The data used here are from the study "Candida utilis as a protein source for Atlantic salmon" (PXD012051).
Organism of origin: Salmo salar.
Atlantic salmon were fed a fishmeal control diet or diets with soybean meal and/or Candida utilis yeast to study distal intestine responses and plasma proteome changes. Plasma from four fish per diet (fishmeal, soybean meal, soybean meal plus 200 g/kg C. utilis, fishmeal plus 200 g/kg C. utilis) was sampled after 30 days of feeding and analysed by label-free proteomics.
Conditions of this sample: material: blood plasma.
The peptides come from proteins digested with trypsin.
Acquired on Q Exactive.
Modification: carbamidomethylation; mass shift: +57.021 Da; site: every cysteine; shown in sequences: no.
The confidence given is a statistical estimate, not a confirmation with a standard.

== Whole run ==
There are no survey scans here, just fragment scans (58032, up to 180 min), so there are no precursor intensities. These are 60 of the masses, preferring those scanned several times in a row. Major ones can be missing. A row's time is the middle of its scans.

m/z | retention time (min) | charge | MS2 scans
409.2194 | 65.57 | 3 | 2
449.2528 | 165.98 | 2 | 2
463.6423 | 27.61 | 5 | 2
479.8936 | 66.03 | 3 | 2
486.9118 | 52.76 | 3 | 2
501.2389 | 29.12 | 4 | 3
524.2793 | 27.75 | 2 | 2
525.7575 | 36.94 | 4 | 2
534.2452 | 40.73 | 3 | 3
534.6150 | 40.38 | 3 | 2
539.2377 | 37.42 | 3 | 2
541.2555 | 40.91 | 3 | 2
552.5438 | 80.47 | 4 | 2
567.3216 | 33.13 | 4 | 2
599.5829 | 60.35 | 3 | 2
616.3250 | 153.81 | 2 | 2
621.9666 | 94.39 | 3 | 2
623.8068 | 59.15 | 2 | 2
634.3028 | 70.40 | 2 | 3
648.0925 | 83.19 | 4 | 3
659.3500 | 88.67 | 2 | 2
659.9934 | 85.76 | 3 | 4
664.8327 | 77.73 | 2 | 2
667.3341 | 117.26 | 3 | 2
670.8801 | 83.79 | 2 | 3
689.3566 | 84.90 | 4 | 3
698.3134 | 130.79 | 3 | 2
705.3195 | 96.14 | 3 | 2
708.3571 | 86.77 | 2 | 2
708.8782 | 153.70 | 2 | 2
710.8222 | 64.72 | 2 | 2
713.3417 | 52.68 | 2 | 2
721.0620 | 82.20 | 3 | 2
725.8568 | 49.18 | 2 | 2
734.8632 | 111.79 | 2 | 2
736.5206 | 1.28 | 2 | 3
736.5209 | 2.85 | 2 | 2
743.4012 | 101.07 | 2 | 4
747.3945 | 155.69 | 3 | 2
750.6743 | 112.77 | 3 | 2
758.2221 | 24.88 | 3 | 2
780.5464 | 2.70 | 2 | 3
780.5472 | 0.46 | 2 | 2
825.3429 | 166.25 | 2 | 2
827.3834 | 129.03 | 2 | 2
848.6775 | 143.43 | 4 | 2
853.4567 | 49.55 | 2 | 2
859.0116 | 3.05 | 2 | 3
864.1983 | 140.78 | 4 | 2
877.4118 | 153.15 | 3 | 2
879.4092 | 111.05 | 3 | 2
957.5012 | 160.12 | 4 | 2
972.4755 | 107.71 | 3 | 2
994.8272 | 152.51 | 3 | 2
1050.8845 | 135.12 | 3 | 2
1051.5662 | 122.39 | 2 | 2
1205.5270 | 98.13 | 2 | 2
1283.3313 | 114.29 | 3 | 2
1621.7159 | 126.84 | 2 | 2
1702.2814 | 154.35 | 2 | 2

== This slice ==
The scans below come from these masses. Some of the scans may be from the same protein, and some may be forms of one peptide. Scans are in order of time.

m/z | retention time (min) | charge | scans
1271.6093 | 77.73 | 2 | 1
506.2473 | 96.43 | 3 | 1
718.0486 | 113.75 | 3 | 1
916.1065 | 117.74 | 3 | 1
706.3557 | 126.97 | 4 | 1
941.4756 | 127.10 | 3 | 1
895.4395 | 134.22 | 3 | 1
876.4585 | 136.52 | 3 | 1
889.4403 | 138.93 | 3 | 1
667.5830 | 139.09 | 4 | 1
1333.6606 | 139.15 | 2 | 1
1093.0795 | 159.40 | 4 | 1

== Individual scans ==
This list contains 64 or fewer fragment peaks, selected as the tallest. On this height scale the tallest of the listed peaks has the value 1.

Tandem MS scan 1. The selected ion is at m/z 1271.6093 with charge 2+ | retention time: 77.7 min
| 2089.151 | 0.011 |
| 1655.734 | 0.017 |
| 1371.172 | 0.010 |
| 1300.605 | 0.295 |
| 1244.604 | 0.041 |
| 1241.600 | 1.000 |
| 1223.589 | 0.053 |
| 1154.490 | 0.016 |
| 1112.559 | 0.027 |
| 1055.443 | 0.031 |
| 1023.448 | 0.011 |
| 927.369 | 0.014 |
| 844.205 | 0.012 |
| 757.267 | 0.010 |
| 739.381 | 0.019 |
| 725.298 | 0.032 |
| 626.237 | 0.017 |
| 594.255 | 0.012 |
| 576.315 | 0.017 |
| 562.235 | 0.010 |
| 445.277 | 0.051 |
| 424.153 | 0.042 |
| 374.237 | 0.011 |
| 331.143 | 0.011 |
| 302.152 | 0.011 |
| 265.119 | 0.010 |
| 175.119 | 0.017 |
Match: no peptide assigned

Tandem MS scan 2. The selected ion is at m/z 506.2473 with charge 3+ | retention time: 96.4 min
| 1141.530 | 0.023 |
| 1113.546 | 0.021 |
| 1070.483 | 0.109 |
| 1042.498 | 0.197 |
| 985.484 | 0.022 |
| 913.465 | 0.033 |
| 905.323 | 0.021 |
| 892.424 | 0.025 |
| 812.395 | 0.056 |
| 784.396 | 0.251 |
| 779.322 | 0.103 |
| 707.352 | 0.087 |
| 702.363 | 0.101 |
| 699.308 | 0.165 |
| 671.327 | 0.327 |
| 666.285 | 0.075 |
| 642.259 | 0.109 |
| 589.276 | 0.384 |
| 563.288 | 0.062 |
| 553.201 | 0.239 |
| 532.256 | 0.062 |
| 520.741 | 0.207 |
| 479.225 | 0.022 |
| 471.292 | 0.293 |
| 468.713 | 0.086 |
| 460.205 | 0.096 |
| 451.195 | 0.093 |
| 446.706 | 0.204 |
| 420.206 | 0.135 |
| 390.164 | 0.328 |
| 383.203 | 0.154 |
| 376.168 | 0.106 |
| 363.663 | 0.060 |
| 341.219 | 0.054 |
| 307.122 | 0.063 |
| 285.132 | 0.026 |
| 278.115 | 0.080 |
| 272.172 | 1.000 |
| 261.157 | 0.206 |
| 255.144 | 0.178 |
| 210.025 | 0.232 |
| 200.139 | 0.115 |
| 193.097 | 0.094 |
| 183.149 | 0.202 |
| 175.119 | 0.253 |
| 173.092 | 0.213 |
Match: unknown

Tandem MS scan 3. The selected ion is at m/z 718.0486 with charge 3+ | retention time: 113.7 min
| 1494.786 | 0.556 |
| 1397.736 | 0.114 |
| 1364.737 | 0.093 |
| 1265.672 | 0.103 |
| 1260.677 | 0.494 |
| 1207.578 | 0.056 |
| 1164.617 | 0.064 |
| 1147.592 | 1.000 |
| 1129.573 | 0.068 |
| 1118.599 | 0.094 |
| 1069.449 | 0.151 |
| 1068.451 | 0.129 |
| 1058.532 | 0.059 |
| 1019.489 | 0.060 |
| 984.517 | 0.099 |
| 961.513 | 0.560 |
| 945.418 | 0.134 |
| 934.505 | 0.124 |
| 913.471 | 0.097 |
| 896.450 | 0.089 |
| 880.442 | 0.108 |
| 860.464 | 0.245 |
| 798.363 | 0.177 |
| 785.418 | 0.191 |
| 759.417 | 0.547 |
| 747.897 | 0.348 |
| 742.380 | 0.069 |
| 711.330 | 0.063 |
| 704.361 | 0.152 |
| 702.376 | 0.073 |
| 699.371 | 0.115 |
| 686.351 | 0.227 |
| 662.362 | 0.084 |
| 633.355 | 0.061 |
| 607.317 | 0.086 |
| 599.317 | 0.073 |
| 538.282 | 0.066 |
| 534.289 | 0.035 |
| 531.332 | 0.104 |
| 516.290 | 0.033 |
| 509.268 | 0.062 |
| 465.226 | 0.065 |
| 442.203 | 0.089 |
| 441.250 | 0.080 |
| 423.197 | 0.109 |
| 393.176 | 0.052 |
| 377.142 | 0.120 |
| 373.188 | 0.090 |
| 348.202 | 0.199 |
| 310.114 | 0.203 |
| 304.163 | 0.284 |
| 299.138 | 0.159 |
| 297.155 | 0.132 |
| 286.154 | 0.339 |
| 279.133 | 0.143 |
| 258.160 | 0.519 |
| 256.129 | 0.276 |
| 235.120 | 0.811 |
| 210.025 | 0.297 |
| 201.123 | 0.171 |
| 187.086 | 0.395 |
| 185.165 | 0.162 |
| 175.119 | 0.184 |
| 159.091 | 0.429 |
Match: VWSVSVPHLWTTPMGISVR (99%)
Protein: Cholesteryl ester transfer protein (LOC106560849, A0A1S3KM58)
Annotation: y1 at 175.12, y6 at 662.36, y7 at 759.42, y8 at 860.46, y9 at 961.51, y10 at 1147.59, y11 at 1260.68, y12 at 1397.74, y12++ at 699.37, y13 at 1494.79, y13++ at 747.90, b2 at 286.15, b3 at 373.19, y10-H2O at 1129.57, a2 at 258.16, internal IS at 201.12, internal PH at 235.12, internal PHL at 348.20, immonium W at 159.09

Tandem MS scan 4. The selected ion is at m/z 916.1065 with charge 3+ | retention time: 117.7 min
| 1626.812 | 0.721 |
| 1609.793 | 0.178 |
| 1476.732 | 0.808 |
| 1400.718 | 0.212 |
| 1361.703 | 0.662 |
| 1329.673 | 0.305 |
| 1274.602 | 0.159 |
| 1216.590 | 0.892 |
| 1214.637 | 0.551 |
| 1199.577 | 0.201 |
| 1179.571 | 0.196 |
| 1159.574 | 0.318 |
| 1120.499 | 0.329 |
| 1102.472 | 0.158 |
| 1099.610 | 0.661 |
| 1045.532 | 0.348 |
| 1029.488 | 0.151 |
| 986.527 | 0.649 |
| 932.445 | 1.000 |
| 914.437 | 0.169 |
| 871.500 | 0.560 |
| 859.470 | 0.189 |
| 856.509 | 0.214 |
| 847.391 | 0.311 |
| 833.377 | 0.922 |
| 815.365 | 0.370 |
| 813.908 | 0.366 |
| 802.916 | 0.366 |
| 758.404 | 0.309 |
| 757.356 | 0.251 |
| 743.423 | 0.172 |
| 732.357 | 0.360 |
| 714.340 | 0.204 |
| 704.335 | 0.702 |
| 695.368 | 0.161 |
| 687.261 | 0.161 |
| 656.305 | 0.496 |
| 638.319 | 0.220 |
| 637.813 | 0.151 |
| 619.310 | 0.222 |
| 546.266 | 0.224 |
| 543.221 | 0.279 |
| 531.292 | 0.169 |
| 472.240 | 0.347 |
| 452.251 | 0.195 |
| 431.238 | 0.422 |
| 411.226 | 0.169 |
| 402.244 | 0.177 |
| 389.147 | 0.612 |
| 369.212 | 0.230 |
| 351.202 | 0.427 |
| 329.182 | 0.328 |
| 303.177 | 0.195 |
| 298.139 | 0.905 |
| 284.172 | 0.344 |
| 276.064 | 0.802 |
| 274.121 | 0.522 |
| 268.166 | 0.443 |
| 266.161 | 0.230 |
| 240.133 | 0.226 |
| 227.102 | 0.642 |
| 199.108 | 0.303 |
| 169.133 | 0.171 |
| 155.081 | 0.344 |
Match: ICDPGLTSFEPEALGNLVEGTDFHK (99%)
Protein: calcium/calmodulin-dependent protein kinase (LOC100380644, A0ABM3F2G2)
Annotation: y2 at 284.17, y3 at 431.24, y4 at 546.27, y6 at 704.34, y7 at 833.38, y8 at 932.45, y9 at 1045.53, y10 at 1159.57, y11 at 1216.59, y12 at 1329.67, y13 at 1400.72, y15 at 1626.81, y15++ at 813.91, y22++ at 1179.57, b2 at 274.12, b3 at 389.15, b5 at 543.22, b6 at 656.31, b7 at 757.36, b10 at 1120.50, y2-H2O at 266.16, y7-H2O at 815.37, y8-H2O at 914.44, y11-NH3 at 1199.58, y15-NH3 at 1609.79, b10-H2O at 1102.47, internal PG at 155.08, internal EP-CO at 199.11, internal EP at 227.10, internal PGL at 268.17, internal CD at 276.06, internal PEA at 298.14, internal PGLT at 369.21, internal PEAL at 411.23
Apparently also in the isolation window: DLKDFDLDINLEVAGR (2+), giving y3 at 303.18, y4 at 402.24, b4 at 472.24, b5 at 619.31, y8 at 871.50, y9 at 986.53, y10 at 1099.61, y11 at 1214.64, y12 at 1361.70, y13 at 1476.73

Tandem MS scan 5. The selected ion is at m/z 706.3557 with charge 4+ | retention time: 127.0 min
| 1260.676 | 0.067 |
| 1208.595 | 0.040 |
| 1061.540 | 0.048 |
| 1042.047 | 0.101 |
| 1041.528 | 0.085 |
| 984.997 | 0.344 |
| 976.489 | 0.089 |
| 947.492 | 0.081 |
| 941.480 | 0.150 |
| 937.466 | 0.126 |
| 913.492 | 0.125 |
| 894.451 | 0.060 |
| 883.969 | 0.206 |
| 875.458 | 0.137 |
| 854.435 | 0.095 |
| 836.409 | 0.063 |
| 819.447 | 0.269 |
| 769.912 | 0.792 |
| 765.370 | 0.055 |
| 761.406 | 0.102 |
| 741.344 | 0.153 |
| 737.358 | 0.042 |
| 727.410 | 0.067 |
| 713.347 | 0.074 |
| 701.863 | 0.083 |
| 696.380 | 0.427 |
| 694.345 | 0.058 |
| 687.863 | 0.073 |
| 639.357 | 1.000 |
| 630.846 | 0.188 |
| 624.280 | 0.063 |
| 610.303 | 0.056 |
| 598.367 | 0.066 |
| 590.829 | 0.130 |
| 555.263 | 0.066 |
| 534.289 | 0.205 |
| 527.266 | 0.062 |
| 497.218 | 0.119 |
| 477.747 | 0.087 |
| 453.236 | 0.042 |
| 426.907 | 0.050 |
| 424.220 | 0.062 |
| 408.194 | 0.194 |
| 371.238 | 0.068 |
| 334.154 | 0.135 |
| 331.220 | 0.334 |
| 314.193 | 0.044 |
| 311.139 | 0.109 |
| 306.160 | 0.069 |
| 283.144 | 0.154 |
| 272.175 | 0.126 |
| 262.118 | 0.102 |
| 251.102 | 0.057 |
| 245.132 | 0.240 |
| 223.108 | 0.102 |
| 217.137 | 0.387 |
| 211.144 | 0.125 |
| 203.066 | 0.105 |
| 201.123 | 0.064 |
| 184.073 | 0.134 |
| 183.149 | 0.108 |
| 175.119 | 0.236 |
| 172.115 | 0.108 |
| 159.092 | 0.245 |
Match: MLYFWISDEVFNPLITAAHQDRR (99%)
Protein: Cholesteryl ester transfer protein (LOC106560849, A0A1S3KM58)
Annotation: y1 at 175.12, y2 at 331.22, y8++ at 477.75, y9++ at 534.29, y10++ at 590.83, y11++ at 639.36, y12++ at 696.38, y13++ at 769.91, y14++ at 819.45, y15++ at 883.97, y16++ at 941.48, y17++ at 985.00, b2 at 245.13, b3 at 408.19, b4 at 555.26, b5 at 741.34, b6 at 854.44, y2-NH3 at 314.19, y6-NH3 at 765.37, y8-NH3 at 937.47, y11-NH3 at 1260.68, y11-NH3++ at 630.85, y12-NH3++ at 687.86, y13-NH3++ at 761.41, y15-NH3++ at 875.46, y17-NH3++ at 976.49, b6-H2O at 836.41, a2 at 217.14, a4 at 527.27, a5 at 713.35, internal PL-CO at 183.15, internal IS at 201.12, internal SD at 203.07, internal PL at 211.14, internal FN at 262.12, internal YF-CO at 283.14, internal FW-CO at 306.16, internal YF at 311.14, internal FW at 334.15, internal LYF at 424.22, internal YFW at 497.22, internal LYFW at 610.30, immonium W at 159.09

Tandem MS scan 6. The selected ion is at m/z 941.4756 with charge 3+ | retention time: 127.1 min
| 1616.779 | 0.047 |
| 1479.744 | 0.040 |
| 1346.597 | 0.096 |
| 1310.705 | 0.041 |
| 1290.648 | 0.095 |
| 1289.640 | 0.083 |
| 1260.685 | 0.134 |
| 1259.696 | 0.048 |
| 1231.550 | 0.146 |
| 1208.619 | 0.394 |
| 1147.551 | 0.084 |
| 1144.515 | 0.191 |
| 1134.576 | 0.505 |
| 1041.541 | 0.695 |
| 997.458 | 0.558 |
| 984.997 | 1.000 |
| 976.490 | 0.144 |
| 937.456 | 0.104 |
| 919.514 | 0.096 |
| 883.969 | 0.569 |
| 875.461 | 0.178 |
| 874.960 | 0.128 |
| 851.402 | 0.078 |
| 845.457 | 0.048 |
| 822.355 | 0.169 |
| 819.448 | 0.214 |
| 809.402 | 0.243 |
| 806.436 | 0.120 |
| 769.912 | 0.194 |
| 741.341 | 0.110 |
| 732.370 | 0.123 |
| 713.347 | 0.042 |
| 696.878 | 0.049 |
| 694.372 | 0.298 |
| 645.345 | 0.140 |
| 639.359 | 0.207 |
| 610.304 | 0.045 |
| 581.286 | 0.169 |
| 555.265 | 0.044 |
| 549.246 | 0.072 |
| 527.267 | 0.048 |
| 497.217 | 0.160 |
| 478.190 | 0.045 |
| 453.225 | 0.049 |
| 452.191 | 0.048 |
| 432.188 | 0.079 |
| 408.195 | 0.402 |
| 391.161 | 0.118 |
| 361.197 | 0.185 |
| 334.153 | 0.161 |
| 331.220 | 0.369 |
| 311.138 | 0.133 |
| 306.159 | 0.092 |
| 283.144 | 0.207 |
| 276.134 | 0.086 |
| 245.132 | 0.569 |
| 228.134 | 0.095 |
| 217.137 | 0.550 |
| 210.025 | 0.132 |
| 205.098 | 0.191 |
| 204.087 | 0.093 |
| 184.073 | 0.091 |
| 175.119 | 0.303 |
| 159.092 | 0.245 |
The same neutral mass as scan 5, in a different charge state and at about the same time. Recurring here: scan 5's b5, y1, y2, y11++, y13++, y14++, y15++ and y17++.
Match: MLYFWISDEVFNPLITAAHQDRR (99%)
Protein: Cholesteryl ester transfer protein (LOC106560849, A0A1S3KM58)
Annotation: y1 at 175.12, y2 at 331.22, y11++ at 639.36, y13++ at 769.91, y14++ at 819.45, y15++ at 883.97, y17++ at 985.00, y18++ at 1041.54, y19++ at 1134.58, y21++ at 1289.64, b2 at 245.13, b3 at 408.20, b4 at 555.27, b5 at 741.34, y8-NH3 at 937.46, y11-H2O at 1259.70, y11-NH3 at 1260.69, y15-H2O++ at 874.96, y15-NH3++ at 875.46, y17-NH3++ at 976.49, a2 at 217.14, a4 at 527.27, a5 at 713.35, internal YF-CO at 283.14, internal FW-CO at 306.16, internal YF at 311.14, internal FW at 334.15, internal AHQD at 452.19, internal YFW at 497.22, internal LYFW at 610.30, immonium W at 159.09

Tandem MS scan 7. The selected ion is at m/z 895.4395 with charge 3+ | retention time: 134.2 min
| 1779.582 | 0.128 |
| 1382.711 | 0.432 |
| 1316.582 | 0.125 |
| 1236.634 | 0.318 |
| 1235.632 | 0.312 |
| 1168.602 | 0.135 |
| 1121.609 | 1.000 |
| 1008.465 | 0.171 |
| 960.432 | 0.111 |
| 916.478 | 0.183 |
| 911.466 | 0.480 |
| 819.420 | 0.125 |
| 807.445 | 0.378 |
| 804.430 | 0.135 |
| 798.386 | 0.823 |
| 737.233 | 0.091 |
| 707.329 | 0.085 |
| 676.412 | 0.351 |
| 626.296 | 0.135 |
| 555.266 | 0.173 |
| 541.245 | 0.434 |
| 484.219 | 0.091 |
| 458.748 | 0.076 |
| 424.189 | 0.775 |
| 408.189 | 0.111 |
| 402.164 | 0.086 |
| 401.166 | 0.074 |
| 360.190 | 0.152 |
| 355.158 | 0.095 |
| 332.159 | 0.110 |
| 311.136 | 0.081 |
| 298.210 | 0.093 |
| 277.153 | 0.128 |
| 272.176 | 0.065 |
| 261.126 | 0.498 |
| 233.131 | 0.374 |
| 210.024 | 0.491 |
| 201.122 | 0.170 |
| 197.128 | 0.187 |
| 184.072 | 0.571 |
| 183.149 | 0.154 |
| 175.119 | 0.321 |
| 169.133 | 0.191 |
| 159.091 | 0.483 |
Match: M[+15.9949]LYFWISDEVFNPLITAAHQDR isolated at M+2 (90%)
Protein: Cholesteryl ester transfer protein (LOC106560849, A0A1S3KM58)
Annotation: y1 at 175.12, y4 at 555.27, y5 at 626.30, y7 at 798.39, y8 at 911.47, y10 at 1121.61, y11 at 1235.63, y12 at 1382.71, b2 at 261.13, b3 at 424.19, b2-CH4SO at 197.13, b3-CH4SO at 360.19, a2 at 233.13, internal IS at 201.12, internal LY at 277.15, internal YF at 311.14, immonium W at 159.09, y11 M+1 at 1236.63

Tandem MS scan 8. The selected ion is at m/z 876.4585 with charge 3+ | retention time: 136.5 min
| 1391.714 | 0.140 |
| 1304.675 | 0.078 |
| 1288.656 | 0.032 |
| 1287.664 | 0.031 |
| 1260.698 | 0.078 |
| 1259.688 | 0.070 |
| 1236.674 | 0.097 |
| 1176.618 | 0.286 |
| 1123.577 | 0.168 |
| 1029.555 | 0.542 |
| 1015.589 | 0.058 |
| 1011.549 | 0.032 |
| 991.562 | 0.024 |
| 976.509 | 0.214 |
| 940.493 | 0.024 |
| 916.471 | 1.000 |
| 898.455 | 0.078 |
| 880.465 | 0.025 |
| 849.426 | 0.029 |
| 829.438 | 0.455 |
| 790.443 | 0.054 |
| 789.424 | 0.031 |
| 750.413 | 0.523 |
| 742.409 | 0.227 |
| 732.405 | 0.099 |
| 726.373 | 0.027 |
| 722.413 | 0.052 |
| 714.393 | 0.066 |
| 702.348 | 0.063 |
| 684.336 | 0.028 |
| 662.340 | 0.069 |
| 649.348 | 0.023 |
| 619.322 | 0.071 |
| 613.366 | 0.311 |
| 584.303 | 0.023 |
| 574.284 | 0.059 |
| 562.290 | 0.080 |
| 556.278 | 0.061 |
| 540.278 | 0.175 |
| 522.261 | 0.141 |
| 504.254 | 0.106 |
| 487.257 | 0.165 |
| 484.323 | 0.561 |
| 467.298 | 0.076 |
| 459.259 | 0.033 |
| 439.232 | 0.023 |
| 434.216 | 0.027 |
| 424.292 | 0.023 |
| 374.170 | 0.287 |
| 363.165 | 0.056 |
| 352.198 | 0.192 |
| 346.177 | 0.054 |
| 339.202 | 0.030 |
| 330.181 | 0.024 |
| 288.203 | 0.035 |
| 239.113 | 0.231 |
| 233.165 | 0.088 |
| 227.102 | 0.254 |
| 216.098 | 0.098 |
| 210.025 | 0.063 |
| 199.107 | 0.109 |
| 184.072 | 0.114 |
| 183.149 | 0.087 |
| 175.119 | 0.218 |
Match: THLSTPIPEFLSQFLSSEEPVLR (99%)
Protein: Cholesteryl ester transfer protein (LOC106560849, A0A1S3KM58)
Annotation: y1 at 175.12, y2 at 288.20, y4 at 484.32, y5 at 613.37, y6 at 742.41, y7 at 829.44, y8 at 916.47, y9 at 1029.56, y10 at 1176.62, y11 at 1304.68, y12 at 1391.71, b2 at 239.11, b3 at 352.20, b4 at 439.23, b5 at 540.28, b7 at 750.41, b9 at 976.51, b10 at 1123.58, b10++ at 562.29, b13++ at 726.37, y4-NH3 at 467.30, y8-H2O at 898.46, y9-H2O at 1011.55, y11-NH3 at 1287.66, b5-H2O at 522.26, b6-H2O at 619.32, b7-H2O at 732.41, internal TP at 199.11, internal SQ at 216.10, internal PE at 227.10, internal SQF at 363.17, internal PEF at 374.17, internal IPEF at 487.26, internal PEFLS at 574.28, internal PIPEF at 584.30, internal PEFLSQ at 702.35

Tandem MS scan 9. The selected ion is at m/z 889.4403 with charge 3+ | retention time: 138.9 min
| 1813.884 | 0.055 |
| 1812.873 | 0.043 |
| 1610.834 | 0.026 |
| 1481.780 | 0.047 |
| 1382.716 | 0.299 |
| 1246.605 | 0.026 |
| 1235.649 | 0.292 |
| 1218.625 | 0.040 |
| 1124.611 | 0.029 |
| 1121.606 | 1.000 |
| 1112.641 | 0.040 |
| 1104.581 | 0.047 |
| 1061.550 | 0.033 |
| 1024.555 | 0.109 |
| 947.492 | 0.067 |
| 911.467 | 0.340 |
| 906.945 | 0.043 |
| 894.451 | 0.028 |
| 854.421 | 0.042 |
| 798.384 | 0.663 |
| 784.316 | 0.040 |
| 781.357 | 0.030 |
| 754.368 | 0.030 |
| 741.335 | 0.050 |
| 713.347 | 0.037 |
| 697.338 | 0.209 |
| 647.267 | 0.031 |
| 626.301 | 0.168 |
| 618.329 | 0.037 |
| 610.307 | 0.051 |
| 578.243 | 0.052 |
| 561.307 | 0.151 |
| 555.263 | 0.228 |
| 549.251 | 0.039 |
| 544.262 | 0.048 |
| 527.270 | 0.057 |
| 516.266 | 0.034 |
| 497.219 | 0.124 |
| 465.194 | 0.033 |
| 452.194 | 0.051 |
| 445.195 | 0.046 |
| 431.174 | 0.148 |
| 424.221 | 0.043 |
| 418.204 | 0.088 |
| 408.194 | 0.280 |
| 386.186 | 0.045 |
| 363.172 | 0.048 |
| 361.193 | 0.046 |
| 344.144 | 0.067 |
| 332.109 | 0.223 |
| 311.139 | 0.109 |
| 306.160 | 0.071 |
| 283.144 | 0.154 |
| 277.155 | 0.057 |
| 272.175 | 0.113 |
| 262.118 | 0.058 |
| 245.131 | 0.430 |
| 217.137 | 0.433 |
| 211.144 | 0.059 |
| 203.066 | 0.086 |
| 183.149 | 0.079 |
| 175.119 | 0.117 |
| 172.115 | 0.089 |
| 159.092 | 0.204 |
Compared with scan 5, this peptide measures about 156.09 Da lighter. Recurring here: that scan's b2, b3, b4, b5, b6 and y1. Moved by the same mass, divided by the ion's charge: that scan's y11++ to 561.31 (y10++ here), y12++ to 618.33 (y11++ here), y17++ to 906.95 (y16++ here).
Match: MLYFWISDEVFNPLITAAHQDR (99%)
Protein: Cholesteryl ester transfer protein (LOC106560849, A0A1S3KM58)
Annotation: y1 at 175.12, y3 at 418.20, y5 at 626.30, y6 at 697.34, y7 at 798.38, y8 at 911.47, y9 at 1024.56, y10 at 1121.61, y10++ at 561.31, y11 at 1235.65, y11++ at 618.33, y12 at 1382.72, y13 at 1481.78, y14 at 1610.83, y16 at 1812.87, y16++ at 906.95, b2 at 245.13, b3 at 408.19, b4 at 555.26, b5 at 741.34, b6 at 854.42, b21++ at 1246.61, y7-NH3 at 781.36, y8-NH3 at 894.45, y10-NH3 at 1104.58, y11-NH3 at 1218.63, a2 at 217.14, a4 at 527.27, a5 at 713.35, internal PL-CO at 183.15, internal SD at 203.07, internal PL at 211.14, internal FN at 262.12, internal LY at 277.16, internal YF-CO at 283.14, internal YF at 311.14, internal SDE at 332.11, internal DEV at 344.14, internal LYF at 424.22, internal SDEV at 431.17, internal ISDE at 445.20, internal YFW at 497.22, immonium W at 159.09, y16 M+1 at 1813.88

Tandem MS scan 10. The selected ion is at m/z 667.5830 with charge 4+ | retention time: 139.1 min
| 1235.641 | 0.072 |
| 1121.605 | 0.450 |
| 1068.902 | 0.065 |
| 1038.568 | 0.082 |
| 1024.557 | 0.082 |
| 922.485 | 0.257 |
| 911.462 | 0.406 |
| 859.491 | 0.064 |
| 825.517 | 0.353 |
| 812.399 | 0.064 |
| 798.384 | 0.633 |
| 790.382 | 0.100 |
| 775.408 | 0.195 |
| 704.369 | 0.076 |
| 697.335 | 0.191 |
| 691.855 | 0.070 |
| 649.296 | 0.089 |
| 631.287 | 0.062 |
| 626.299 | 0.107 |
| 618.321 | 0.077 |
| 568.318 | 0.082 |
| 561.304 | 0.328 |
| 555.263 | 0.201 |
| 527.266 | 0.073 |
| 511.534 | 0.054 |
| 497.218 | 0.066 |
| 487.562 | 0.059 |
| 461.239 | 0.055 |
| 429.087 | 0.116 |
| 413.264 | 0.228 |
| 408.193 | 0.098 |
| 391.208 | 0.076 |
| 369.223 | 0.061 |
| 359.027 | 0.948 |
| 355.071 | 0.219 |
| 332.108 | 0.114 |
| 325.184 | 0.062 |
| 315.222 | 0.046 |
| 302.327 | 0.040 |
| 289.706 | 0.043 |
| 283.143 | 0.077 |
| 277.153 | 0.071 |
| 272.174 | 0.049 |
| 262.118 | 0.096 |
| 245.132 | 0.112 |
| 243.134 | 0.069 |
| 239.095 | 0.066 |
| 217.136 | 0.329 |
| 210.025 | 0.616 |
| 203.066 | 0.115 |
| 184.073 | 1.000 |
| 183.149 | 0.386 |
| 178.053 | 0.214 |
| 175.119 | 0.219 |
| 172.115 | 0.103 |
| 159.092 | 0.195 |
Match: MLYFWISDEVFNPLITAAHQDR isolated at M+1 (99%)
Protein: Cholesteryl ester transfer protein (LOC106560849, A0A1S3KM58)
Annotation: y1 at 175.12, y5 at 626.30, y6 at 697.34, y7 at 798.38, y8 at 911.46, y9 at 1024.56, y10 at 1121.61, y10++ at 561.30, y11 at 1235.64, y11++ at 618.32, y12++ at 691.86, b2 at 245.13, b3 at 408.19, b4 at 555.26, a2 at 217.14, a4 at 527.27, internal NPL at 325.18, internal SDE at 332.11, internal YFW at 497.22, immonium W at 159.09

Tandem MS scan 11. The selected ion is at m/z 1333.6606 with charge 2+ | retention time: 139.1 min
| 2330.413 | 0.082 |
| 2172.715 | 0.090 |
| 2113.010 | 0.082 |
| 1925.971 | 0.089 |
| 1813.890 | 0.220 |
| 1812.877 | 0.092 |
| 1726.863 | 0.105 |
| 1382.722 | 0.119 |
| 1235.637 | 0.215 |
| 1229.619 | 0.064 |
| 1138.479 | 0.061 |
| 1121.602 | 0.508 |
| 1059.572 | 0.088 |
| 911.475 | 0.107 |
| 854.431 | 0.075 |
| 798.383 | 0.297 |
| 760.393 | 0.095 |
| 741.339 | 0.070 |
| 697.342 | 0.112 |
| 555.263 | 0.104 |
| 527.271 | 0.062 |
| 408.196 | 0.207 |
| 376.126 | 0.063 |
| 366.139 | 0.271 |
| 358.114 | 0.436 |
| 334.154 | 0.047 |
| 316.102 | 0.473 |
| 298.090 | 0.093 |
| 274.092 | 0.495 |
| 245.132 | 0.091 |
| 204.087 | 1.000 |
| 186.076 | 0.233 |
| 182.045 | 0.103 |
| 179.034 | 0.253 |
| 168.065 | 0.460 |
The same neutral mass as scan 9, at another charge and at about the same time. Recurring here: scan 9's b6, y6, y7, y8, y10, y11, y12 and y16.
Match: MLYFWISDEVFNPLITAAHQDR (99%)
Protein: Cholesteryl ester transfer protein (LOC106560849, A0A1S3KM58)
Annotation: y6 at 697.34, y7 at 798.38, y8 at 911.48, y10 at 1121.60, y11 at 1235.64, y12 at 1382.72, y16 at 1812.88, y17 at 1925.97, b2 at 245.13, b3 at 408.20, b4 at 555.26, b5 at 741.34, b6 at 854.43, a4 at 527.27

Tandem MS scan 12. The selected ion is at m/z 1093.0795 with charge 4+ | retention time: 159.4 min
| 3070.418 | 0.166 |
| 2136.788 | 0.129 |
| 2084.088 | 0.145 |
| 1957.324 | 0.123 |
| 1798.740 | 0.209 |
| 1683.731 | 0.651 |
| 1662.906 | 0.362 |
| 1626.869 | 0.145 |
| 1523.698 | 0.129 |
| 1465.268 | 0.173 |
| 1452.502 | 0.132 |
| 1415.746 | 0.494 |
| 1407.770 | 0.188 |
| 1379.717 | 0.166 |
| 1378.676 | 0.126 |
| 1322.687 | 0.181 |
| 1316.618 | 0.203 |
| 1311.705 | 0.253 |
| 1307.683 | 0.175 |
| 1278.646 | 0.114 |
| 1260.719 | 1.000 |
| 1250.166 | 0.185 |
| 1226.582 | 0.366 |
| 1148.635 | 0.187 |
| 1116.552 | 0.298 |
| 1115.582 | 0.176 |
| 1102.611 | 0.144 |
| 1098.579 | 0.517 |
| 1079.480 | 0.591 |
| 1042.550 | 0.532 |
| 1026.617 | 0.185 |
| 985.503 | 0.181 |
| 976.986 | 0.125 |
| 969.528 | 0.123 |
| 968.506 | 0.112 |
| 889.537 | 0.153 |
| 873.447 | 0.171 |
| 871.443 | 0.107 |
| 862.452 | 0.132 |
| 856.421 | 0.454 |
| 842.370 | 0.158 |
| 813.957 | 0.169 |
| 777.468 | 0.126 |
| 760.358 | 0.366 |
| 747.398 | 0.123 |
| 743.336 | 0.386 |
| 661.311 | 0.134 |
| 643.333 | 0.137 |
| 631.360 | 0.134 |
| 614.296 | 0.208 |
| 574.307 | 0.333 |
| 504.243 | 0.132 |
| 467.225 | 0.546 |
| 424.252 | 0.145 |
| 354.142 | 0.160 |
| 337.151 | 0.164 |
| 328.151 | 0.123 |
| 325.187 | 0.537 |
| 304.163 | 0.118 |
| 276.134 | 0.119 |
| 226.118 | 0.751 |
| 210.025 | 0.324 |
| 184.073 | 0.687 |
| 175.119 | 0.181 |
Match: QGANLFELIEPQVVSQDGFVIIQ[+0.9840]TDFAFPHHLLVEFLR isolated at M+1 (50%); alternatively QGANLFELIEPQVVSQDGFVIIQTDFAFPHHLLVEFLR isolated at M+2 (35%)
The extra dalton could be deamidation or an isotope peak.
Protein: Cholesteryl ester transfer protein (LOC106560849, A0A1S3KM58)
Annotation (first sequence): y1 at 175.12, y7 at 889.54, y8 at 1026.62, y10 at 1260.72, y11 at 1407.77, y17 at 2084.09, y17++ at 1042.55, y19++ at 1148.64, y24++ at 1415.75, y25++ at 1465.27, b7 at 760.36, b8 at 873.45, b10 at 1115.58, y14-NH3++ at 862.45, y16-H2O++ at 976.99, b4-NH3 at 354.14, b5-NH3 at 467.23, b6-NH3 at 614.30, b7-NH3 at 743.34, b8-NH3 at 856.42, b9-H2O at 968.51, b12-H2O at 1322.69, internal GFV at 304.16, internal PQV at 325.19, internal PQVV at 424.25, internal NLFE at 504.24

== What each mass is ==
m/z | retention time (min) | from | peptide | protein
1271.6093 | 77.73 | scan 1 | unassigned | -
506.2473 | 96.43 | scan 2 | unassigned | -
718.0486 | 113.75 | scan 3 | VWSVSVPHLWTTPMGISVR | Cholesteryl ester transfer protein (A0A1S3KM58)
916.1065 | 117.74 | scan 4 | ICDPGLTSFEPEALGNLVEGTDFHK | calcium/calmodulin-dependent protein kinase (A0ABM3F2G2)
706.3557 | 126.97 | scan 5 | MLYFWISDEVFNPLITAAHQDRR | Cholesteryl ester transfer protein (A0A1S3KM58)
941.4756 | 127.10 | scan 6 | MLYFWISDEVFNPLITAAHQDRR | Cholesteryl ester transfer protein (A0A1S3KM58)
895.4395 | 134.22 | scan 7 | M[+15.9949]LYFWISDEVFNPLITAAHQDR isolated at M+2 | Cholesteryl ester transfer protein (A0A1S3KM58)
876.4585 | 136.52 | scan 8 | THLSTPIPEFLSQFLSSEEPVLR | Cholesteryl ester transfer protein (A0A1S3KM58)
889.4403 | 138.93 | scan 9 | MLYFWISDEVFNPLITAAHQDR | Cholesteryl ester transfer protein (A0A1S3KM58)
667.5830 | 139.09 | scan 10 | MLYFWISDEVFNPLITAAHQDR isolated at M+1 | Cholesteryl ester transfer protein (A0A1S3KM58)
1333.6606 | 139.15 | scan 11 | MLYFWISDEVFNPLITAAHQDR | Cholesteryl ester transfer protein (A0A1S3KM58)
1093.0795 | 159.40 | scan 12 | QGANLFELIEPQVVSQDGFVIIQ[+0.9840]TDFAFPHHLLVEFLR isolated at M+1 (uncertain) | Cholesteryl ester transfer protein (A0A1S3KM58)

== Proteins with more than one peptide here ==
- Scans 3, 5, 6, 7, 8, 9, 10, 11 and 12: 5 peptides of Cholesteryl ester transfer protein (LOC106560849, A0A1S3KM58). These scans cover residues 284-306, 322-363 and 457-494 of its 498 residues.